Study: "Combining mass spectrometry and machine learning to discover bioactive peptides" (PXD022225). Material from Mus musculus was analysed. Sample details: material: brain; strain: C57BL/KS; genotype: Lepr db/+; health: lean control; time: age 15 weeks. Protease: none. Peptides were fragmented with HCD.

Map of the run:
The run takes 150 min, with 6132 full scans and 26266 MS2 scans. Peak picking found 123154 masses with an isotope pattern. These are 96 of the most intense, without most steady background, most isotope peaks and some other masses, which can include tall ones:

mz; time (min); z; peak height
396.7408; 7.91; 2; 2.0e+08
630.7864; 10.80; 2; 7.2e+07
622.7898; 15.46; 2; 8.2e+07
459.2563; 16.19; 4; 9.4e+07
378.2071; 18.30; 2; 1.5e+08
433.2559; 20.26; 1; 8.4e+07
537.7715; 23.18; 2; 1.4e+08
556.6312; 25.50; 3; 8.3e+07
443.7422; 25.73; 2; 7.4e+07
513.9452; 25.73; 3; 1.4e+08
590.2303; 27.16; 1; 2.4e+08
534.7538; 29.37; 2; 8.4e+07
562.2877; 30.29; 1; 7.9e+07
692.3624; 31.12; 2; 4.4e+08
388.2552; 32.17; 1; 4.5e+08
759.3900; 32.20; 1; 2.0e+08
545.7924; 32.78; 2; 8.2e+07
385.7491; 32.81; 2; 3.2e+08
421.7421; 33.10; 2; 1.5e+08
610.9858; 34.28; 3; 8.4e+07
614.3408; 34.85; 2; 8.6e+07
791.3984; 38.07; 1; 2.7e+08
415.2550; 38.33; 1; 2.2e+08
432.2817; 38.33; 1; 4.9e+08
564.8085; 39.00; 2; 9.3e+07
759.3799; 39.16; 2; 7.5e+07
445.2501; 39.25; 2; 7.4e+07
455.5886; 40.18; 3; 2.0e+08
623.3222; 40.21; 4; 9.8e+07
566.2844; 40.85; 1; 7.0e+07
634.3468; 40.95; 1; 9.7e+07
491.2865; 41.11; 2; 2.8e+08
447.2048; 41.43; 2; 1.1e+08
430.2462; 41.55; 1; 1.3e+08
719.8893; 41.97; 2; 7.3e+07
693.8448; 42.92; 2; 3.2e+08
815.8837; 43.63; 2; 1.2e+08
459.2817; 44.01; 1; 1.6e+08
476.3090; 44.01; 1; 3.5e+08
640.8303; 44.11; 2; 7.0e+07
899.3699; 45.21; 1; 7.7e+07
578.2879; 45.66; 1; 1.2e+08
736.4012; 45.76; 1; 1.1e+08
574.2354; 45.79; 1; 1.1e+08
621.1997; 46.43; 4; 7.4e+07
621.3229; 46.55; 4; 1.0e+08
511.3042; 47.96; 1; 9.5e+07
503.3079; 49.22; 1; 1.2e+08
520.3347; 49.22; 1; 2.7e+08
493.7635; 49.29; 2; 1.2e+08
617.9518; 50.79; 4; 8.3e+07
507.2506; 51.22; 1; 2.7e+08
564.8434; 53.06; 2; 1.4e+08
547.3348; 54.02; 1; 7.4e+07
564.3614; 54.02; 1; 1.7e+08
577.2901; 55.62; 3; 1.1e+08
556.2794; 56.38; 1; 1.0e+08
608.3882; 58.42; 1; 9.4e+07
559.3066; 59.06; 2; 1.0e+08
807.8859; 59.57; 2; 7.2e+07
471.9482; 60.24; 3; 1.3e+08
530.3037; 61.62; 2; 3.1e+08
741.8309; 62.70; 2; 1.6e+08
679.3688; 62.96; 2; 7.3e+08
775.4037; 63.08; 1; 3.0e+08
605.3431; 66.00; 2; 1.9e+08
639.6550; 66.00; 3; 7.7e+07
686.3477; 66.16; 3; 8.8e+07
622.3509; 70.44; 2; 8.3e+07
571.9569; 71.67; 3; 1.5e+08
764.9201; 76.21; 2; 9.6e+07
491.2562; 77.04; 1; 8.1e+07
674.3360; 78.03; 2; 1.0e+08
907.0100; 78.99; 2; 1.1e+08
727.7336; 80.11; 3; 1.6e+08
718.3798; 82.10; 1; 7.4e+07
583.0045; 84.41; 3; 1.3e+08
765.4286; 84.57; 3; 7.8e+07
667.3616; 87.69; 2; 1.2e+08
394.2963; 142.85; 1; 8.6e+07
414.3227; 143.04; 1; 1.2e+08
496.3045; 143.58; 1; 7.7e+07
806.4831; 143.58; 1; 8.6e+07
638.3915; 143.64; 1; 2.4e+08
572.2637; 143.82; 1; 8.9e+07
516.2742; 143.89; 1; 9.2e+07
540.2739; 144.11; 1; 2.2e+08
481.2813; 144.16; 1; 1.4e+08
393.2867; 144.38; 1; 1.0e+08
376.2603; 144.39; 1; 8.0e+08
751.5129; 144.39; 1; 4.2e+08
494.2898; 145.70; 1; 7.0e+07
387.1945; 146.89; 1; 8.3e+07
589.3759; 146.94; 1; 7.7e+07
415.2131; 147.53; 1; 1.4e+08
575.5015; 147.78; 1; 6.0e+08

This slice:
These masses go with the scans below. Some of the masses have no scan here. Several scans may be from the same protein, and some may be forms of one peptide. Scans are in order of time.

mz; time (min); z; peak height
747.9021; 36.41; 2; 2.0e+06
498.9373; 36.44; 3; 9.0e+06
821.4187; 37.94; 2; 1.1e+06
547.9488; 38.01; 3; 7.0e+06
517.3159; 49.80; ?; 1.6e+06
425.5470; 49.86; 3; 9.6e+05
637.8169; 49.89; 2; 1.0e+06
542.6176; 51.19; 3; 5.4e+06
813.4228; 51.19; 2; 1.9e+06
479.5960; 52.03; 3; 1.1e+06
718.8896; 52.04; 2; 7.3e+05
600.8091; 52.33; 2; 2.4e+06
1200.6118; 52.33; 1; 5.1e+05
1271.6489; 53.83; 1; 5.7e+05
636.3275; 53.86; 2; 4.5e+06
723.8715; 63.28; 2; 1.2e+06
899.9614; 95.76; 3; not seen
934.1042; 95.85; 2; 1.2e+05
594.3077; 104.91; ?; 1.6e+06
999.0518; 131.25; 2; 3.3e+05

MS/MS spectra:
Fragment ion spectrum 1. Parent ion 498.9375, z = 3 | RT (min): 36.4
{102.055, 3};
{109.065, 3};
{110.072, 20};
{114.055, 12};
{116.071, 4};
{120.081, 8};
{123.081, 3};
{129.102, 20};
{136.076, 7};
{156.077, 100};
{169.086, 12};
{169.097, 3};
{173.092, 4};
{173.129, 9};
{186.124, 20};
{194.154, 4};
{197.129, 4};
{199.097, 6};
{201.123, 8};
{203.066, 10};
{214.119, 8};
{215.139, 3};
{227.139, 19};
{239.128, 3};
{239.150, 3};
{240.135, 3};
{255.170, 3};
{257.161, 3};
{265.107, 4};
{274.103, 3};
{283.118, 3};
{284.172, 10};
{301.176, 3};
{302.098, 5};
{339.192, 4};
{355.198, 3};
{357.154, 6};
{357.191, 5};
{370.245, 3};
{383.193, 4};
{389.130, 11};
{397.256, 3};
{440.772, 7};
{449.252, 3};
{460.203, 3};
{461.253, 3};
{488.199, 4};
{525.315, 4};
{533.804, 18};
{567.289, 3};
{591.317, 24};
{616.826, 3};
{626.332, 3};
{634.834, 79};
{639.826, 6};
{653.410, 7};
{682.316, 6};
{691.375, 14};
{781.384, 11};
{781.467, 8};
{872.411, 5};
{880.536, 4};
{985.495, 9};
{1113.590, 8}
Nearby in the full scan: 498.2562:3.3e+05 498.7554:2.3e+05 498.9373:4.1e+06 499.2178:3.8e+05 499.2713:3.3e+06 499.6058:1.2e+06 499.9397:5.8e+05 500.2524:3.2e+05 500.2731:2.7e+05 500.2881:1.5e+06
Hits:
- (ac)-ALSDADVQKQIKH | 99%
Source protein: V-type proton ATPase subunit E 1 (Atp6v1e1, P50518)
Peak annotations:
156.077	y1
284.172	y2
397.256	y3
525.315	y4
653.410	y5
781.467	y6
880.536	y7
440.772	y7(2+)
533.804	y9(2+)
591.317	y10(2+)
634.834	y11(2+)
691.375	y12(2+)
461.253	y12(3+)
114.055	b1
227.139	b2
173.129	internal LS-28
201.123	internal LS
203.066	internal SD
257.161	internal QK
274.103	internal SDA
302.098	internal DAD
370.245	internal KQI
389.130	internal SDAD
110.072	Imm-H

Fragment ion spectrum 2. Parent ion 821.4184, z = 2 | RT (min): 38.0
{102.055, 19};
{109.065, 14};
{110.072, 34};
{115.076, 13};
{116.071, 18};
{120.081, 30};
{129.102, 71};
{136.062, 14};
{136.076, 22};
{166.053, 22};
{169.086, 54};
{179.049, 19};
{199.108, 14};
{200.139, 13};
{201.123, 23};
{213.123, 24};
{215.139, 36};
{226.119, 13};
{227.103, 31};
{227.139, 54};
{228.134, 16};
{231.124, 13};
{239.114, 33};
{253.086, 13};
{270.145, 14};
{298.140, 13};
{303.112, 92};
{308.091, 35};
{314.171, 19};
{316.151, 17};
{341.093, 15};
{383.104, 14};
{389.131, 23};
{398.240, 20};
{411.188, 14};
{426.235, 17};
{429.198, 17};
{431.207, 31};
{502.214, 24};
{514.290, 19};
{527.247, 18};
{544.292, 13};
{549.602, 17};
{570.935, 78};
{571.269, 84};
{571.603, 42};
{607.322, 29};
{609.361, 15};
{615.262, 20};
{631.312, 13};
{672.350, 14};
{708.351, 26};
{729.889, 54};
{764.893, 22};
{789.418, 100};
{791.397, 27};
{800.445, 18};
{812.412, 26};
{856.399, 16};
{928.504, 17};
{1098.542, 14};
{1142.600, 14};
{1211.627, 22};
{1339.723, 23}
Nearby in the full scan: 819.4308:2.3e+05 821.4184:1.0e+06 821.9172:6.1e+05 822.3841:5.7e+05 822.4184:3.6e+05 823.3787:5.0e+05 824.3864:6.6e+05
Relative to scan 1, the neutral mass is about 147.03 Da heavier. Shared peaks include that scan's b2. Shifted by that mass: scan 1's y1 to 303.112 (y2 here), y2 to 431.207 (y3 here), y3 to 544.292 (y4 here), y4 to 672.350 (y5 here), y5 to 800.445 (y6 here).
Hits:
- (ac)-ALSDADVQKQIKHM(ox) | 99%
Source protein: V-type proton ATPase subunit E 1 (Atp6v1e1, P50518)
Peak annotations:
166.053	y1
303.112	y2
431.207	y3
544.292	y4
672.350	y5
800.445	y6
928.504	y7
514.290	y8(2+)
1142.600	y9
607.322	y10(2+)
708.351	y12(2+)
764.893	y13(2+)
227.139	b2
314.171	b3
429.198	b4
615.262	b6
1098.542	b10
1211.627	b11
1339.723	b12
102.055	y1-64
239.114	y2-64
411.188	b4-18
729.889	b13-18(2+)
789.418	precursor-64(2+)
812.412	precursor-18(2+)
298.140	internal LSD-18
316.151	internal LSD
389.131	internal SDAD
110.072	Imm-H

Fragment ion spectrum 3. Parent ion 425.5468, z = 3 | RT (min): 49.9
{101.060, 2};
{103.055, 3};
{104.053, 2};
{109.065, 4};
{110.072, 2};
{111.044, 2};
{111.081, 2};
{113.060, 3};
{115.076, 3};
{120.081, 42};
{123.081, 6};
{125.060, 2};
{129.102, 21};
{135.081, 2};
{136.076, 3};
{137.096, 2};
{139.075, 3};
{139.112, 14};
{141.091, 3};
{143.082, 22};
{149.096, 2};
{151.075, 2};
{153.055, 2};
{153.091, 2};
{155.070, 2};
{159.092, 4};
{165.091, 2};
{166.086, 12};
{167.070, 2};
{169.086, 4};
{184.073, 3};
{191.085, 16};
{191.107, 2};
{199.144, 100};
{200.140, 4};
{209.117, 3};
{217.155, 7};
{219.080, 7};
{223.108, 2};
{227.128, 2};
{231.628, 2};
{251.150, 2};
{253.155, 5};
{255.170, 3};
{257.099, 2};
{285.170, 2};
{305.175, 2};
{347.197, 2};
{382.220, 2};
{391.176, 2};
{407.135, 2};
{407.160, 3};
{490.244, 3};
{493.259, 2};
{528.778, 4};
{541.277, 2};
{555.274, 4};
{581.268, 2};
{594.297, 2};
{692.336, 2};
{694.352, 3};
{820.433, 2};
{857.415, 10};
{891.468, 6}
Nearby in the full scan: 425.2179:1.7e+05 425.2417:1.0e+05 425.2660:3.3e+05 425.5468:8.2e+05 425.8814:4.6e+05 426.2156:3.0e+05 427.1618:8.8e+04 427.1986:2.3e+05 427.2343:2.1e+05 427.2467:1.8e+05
Hits:
- SMAKYLRDSGF | 99%
Source protein: Profilin-2 (Pfn2, Q9JJV2)
Peak annotations:
166.086	y1
223.108	y2
857.415	y7
493.259	y8(2+)
528.778	y9(2+)
594.297	y10(2+)
219.080	b2
555.274	b10(2+)
407.160	y4-18
191.085	a2
104.053	Imm-M
120.081	Imm-F
136.076	Imm-Y

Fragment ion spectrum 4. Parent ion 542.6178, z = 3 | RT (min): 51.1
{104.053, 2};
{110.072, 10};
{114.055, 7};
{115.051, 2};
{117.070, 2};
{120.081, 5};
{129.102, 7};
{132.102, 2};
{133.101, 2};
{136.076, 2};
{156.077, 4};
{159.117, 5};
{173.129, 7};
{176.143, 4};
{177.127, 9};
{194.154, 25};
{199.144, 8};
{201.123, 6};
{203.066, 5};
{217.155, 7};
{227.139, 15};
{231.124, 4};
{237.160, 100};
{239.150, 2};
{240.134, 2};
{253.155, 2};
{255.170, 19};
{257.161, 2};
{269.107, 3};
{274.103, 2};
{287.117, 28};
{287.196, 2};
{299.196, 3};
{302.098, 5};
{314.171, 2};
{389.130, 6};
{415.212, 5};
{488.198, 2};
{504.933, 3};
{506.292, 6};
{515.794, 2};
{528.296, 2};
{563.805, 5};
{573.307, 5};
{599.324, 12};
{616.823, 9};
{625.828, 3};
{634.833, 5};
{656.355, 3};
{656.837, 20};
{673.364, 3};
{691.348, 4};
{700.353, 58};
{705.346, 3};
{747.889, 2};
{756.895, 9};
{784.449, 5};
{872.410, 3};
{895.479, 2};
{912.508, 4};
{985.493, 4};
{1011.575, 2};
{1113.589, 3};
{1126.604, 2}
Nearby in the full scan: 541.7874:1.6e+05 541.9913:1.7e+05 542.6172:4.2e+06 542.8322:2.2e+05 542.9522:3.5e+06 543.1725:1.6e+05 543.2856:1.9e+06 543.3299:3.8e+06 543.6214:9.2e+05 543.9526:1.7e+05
Compared with scan 2, the neutral mass is about 15.99 Da lighter. Shared peaks include scan 2's b2 and b3. Shifted by that mass: scan 2's y2 to 287.117, y3 to 415.212, y4 to 528.296, y5 to 656.355, y6 to 784.449.
Hits:
- (ac)-ALSDADVQKQIKHM | 99%
Source protein: V-type proton ATPase subunit E 1 (Atp6v1e1, P50518)
Peak annotations:
287.117	y2
415.212	y3
528.296	y4
656.355	y5
784.449	y6
912.508	y7
1011.575	y8
506.292	y8(2+)
1126.604	y9
563.805	y9(2+)
599.324	y10(2+)
656.837	y11(2+)
700.353	y12(2+)
756.895	y13(2+)
504.933	y13(3+)
114.055	b1
227.139	b2
314.171	b3
269.107	y2-18
895.479	y7-17
691.348	y12-18(2+)
747.889	y13-18(2+)
199.144	a2
173.129	internal LS-28
201.123	internal LS
203.066	internal SD
257.161	internal QK
274.103	internal SDA
302.098	internal DAD
389.130	internal SDAD
104.053	Imm-M
110.072	Imm-H

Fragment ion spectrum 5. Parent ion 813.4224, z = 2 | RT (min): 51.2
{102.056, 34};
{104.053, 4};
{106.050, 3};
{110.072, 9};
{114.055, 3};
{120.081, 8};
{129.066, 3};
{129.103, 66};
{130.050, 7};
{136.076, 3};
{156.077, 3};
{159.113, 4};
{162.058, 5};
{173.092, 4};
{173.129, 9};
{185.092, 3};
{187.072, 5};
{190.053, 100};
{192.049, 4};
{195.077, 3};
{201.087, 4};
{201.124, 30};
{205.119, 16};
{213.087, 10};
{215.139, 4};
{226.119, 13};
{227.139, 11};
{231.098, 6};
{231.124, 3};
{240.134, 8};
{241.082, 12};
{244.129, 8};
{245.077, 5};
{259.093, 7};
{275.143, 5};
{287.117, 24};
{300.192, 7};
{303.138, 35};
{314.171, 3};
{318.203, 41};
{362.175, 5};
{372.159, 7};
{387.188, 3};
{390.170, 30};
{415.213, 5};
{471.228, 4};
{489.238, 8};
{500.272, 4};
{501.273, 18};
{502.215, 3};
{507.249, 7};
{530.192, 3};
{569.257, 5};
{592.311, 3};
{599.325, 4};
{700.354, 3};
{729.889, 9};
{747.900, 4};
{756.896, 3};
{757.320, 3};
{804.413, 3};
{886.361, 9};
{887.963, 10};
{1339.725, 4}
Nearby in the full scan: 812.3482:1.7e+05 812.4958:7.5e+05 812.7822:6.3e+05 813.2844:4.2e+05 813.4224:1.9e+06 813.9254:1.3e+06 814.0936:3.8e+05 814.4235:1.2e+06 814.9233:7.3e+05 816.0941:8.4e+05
Same neutral mass as scan 4, in a different charge state and at about the same time. Shared peaks include scan 4's b1, b2, b3, y2, y3, y10(2+), y12(2+) and y13(2+).
Hits:
- (ac)-ALSDADVQKQIKHM | 90%
Source protein: V-type proton ATPase subunit E 1 (Atp6v1e1, P50518)
Peak annotations:
287.117	y2
415.213	y3
599.325	y10(2+)
700.354	y12(2+)
756.896	y13(2+)
114.055	b1
227.139	b2
314.171	b3
1339.725	b12
729.889	b13-18(2+)
804.413	precursor-18(2+)
104.053	Imm-M
110.072	Imm-H

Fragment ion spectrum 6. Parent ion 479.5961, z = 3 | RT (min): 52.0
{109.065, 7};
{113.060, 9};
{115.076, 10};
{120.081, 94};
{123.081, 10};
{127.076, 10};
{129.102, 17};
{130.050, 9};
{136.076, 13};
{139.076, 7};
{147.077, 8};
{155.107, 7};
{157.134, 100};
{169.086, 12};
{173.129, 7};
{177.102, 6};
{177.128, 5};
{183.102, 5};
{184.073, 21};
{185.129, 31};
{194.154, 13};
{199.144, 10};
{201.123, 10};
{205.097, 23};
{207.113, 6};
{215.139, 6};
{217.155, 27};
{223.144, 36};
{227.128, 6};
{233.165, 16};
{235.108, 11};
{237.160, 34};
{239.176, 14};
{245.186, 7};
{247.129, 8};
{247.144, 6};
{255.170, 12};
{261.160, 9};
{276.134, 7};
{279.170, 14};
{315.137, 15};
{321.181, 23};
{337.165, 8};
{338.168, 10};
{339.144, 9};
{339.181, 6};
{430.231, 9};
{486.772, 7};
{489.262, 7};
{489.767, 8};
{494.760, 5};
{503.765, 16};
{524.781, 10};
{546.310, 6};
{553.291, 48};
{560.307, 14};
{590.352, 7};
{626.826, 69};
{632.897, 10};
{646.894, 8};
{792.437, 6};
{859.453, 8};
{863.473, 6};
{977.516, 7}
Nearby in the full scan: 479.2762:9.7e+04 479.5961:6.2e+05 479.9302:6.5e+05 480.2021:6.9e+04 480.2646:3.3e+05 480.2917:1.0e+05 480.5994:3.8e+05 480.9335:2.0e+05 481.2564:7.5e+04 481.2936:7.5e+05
Hits:
- ALFGANANRKFLD | 99%
Source protein: V-type proton ATPase subunit E 1 (Atp6v1e1, P50518)
Peak annotations:
247.129	y2
792.437	y6
863.473	y7
977.516	y8
489.262	y8(2+)
524.781	y9(2+)
553.291	y10(2+)
626.826	y11(2+)
185.129	b2
157.134	a2
276.134	internal FGA
120.081	Imm-F
489.767	y8(2+)+i

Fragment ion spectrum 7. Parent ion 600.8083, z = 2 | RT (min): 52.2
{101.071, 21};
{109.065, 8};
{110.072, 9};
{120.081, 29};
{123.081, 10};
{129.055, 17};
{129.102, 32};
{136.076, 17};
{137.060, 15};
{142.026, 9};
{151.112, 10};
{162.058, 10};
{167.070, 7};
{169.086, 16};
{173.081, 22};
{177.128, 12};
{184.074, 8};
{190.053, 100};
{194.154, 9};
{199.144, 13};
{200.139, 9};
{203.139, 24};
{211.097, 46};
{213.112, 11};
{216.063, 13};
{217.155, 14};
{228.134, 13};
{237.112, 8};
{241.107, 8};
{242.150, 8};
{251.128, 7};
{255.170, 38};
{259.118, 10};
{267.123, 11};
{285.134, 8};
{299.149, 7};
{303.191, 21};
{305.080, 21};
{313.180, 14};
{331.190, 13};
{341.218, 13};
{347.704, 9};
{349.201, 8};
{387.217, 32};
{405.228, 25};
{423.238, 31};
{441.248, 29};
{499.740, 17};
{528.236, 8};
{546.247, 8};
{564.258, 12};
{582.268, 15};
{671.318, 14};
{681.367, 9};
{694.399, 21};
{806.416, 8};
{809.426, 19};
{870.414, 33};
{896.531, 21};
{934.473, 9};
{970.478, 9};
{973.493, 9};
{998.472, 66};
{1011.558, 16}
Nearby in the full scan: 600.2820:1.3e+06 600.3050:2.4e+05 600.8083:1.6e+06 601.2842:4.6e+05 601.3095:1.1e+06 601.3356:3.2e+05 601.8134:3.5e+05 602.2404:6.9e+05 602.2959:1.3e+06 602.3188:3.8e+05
Hits:
- (ac)-M(ox)DPLRAQQLA | 99%
Source protein: Mitochondrial import inner membrane translocase subunit Tim10 (Timm10, P62073)
Peak annotations:
203.139	y2
896.531	y8
1011.558	y9
190.053	b1
305.080	b2
671.318	b5
870.414	b7
998.472	b8
499.740	b8(2+)
441.248	y4-18
806.416	b7-64
934.473	b8-64
162.058	a1
970.478	a8
694.399	internal PLRAQQ
101.071	Imm-Q

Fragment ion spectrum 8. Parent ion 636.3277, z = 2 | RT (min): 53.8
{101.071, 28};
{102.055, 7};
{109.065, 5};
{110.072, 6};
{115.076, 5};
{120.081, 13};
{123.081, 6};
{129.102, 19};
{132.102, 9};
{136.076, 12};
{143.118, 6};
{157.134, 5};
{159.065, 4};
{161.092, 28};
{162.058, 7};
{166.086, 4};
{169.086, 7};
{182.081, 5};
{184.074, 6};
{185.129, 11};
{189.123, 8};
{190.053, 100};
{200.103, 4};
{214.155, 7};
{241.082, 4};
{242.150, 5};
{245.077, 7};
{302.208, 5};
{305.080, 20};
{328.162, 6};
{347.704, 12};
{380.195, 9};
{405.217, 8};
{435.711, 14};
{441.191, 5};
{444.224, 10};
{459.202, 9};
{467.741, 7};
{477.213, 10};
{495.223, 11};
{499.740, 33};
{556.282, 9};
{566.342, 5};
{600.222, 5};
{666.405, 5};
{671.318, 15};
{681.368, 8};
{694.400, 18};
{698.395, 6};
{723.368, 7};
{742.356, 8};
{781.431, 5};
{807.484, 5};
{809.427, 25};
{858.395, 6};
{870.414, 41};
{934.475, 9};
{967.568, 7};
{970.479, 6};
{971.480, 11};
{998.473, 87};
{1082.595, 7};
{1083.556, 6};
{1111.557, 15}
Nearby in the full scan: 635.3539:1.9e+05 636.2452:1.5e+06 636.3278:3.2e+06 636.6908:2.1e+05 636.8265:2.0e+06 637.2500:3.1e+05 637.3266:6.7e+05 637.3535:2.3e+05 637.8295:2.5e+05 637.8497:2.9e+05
Relative to scan 7, the neutral mass is about 71.04 Da heavier. Recurring here: scan 7's b1, b2, b5, b7, b8 and b8(2+). Moved by the same mass: scan 7's y8 to 967.568 (y9 here), y9 to 1082.595 (y10 here).
Hits:
- (ac)-M(ox)DPLRAQQLAA | 99%
Source protein: Mitochondrial import inner membrane translocase subunit Tim10 (Timm10, P62073)
Peak annotations:
161.092	y2
967.568	y9
1082.595	y10
190.053	b1
305.080	b2
671.318	b5
742.356	b6
870.414	b7
435.711	b7(2+)
998.473	b8
499.740	b8(2+)
1111.557	b9
556.282	b9(2+)
241.082	b2-64
934.475	b8-64
162.058	a1
970.479	a8
1083.556	a9
157.134	internal LA-28
185.129	internal LA
200.103	internal AQ
214.155	internal QL-28
242.150	internal QL
328.162	internal AQQ
566.342	internal PLRAQ
694.400	internal PLRAQQ
101.071	Imm-Q

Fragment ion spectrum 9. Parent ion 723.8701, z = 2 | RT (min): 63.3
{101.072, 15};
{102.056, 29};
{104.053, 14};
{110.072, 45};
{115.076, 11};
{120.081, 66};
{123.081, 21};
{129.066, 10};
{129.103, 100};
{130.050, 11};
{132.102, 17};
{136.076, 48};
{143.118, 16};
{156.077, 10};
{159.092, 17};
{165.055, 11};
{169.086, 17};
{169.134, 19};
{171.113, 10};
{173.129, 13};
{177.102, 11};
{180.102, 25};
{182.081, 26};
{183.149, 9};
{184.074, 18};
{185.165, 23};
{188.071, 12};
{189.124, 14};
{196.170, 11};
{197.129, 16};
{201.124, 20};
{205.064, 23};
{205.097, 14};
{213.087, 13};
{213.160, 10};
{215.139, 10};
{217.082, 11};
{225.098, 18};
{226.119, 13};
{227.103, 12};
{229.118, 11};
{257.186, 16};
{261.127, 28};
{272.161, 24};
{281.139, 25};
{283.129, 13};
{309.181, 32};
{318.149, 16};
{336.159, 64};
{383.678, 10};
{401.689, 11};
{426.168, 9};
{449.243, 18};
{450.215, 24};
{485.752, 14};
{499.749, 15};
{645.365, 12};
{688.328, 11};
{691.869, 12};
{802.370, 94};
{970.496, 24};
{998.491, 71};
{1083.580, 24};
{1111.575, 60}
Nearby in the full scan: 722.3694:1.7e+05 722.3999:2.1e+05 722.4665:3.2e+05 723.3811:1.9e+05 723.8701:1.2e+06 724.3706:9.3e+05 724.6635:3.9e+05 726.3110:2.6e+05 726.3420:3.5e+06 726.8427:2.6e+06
Hits:
- (ac)-STARTENPVIM(ox)GL | 99%
Source protein: Probable ATP-dependent RNA helicase DDX6 (Ddx6, P54823)
Peak annotations:
132.102	y1
189.124	y2
336.159	y3
449.243	y4
645.365	y6
130.050	b1
688.328	b6
802.370	b7
401.689	b7(2+)
450.215	b8(2+)
998.491	b9
499.749	b9(2+)
1111.575	b10
171.113	y2-18
272.161	y3-64
318.149	y3-18
213.087	b2-18
102.056	a1
970.496	a9
1083.580	a10
691.869	precursor-64(2+)
104.053	Imm-M

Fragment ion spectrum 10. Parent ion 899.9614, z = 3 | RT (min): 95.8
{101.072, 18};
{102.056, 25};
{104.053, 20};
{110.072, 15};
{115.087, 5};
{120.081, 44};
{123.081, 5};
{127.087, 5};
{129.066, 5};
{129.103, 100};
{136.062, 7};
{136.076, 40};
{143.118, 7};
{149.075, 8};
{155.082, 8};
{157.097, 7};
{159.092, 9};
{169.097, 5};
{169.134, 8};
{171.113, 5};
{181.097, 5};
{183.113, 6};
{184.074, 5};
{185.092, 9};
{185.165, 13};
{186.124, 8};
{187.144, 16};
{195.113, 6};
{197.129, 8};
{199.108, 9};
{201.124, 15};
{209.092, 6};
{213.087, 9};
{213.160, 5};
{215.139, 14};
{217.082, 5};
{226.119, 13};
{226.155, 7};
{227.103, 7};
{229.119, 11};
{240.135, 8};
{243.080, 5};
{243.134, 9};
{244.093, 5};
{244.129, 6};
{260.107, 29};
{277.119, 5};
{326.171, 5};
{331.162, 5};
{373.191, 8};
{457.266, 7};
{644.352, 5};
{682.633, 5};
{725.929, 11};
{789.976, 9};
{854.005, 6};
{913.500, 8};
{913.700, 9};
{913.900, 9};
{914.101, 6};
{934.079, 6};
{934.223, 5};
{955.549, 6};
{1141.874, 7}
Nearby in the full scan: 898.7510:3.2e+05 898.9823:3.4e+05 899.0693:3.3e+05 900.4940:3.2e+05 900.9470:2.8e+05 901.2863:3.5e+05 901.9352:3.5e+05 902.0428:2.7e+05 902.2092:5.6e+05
Hits: unidentified

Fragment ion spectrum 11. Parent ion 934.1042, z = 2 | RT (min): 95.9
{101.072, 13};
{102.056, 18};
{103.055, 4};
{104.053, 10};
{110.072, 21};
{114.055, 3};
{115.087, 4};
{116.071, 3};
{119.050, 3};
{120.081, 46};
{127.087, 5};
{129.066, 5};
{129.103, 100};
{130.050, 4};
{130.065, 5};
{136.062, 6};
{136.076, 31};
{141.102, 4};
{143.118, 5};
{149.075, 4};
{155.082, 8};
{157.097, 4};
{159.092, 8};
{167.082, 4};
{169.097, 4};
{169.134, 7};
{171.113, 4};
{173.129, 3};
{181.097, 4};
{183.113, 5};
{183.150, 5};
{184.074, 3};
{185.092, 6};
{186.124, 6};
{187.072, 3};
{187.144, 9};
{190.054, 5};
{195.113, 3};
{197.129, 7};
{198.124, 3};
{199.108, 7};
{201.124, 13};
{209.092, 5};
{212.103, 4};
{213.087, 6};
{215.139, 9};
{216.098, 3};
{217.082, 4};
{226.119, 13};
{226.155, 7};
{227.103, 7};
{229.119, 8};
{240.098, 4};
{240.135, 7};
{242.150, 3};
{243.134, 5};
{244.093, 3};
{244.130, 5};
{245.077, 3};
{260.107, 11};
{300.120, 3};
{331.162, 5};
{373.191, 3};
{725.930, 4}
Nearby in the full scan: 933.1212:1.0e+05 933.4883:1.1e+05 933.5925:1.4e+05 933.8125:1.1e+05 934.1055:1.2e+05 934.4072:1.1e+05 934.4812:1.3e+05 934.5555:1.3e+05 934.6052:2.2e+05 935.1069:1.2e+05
Hits: no peptide assigned

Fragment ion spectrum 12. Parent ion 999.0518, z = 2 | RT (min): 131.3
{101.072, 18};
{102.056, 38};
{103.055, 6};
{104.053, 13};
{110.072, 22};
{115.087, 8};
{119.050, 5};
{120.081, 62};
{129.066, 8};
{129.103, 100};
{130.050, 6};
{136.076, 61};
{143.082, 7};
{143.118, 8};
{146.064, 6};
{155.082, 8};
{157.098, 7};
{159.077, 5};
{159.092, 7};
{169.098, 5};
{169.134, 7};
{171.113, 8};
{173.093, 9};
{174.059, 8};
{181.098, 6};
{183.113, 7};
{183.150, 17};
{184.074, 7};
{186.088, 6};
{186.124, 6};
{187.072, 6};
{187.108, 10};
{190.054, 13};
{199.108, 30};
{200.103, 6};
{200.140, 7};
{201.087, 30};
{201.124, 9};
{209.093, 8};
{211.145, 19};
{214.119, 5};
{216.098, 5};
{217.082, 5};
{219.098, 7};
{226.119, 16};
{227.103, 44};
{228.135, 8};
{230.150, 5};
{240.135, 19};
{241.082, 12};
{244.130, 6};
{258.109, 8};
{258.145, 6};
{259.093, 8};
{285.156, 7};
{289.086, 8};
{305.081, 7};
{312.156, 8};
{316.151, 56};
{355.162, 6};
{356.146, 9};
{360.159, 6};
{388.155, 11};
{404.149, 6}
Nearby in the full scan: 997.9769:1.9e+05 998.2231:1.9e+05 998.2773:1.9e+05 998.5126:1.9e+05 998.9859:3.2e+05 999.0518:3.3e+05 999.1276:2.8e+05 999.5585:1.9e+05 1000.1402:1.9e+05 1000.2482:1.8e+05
Hits: unidentified

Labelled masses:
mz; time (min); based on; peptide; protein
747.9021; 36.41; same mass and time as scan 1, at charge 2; (ac)-ALSDADVQKQIKH; Atp6v1e1
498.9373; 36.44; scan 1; (ac)-ALSDADVQKQIKH; Atp6v1e1
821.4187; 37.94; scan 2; (ac)-ALSDADVQKQIKHM(ox); Atp6v1e1
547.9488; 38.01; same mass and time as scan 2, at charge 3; (ac)-ALSDADVQKQIKHM(ox); Atp6v1e1
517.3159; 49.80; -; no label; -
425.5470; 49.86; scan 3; SMAKYLRDSGF; Pfn2
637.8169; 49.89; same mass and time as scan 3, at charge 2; SMAKYLRDSGF; Pfn2
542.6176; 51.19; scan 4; (ac)-ALSDADVQKQIKHM; Atp6v1e1
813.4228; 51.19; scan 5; (ac)-ALSDADVQKQIKHM; Atp6v1e1
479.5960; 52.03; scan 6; ALFGANANRKFLD; Atp6v1e1
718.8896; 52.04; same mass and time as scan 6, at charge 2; ALFGANANRKFLD; Atp6v1e1
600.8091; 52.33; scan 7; (ac)-M(ox)DPLRAQQLA; Timm10
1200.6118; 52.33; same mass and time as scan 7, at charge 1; (ac)-M(ox)DPLRAQQLA; Timm10
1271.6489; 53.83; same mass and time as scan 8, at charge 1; (ac)-M(ox)DPLRAQQLAA; Timm10
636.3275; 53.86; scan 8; (ac)-M(ox)DPLRAQQLAA; Timm10
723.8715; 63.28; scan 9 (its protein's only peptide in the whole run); (ac)-STARTENPVIM(ox)GL; Ddx6 (rests on one peptide)
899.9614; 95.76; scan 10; no label; -
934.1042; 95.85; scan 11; no label; -
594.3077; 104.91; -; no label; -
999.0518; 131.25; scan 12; no label; -

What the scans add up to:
- Scans 1, 2, 4, 5 and 6: 3 peptides of V-type proton ATPase subunit E 1 (Atp6v1e1, P50518). These scans cover residues 2-15 and 214-226 of its 226 residues.
- Scans 7 and 8: 2 peptides of Mitochondrial import inner membrane translocase subunit Tim10 (Timm10, P62073). These scans cover residues 1-11 of its 90 residues.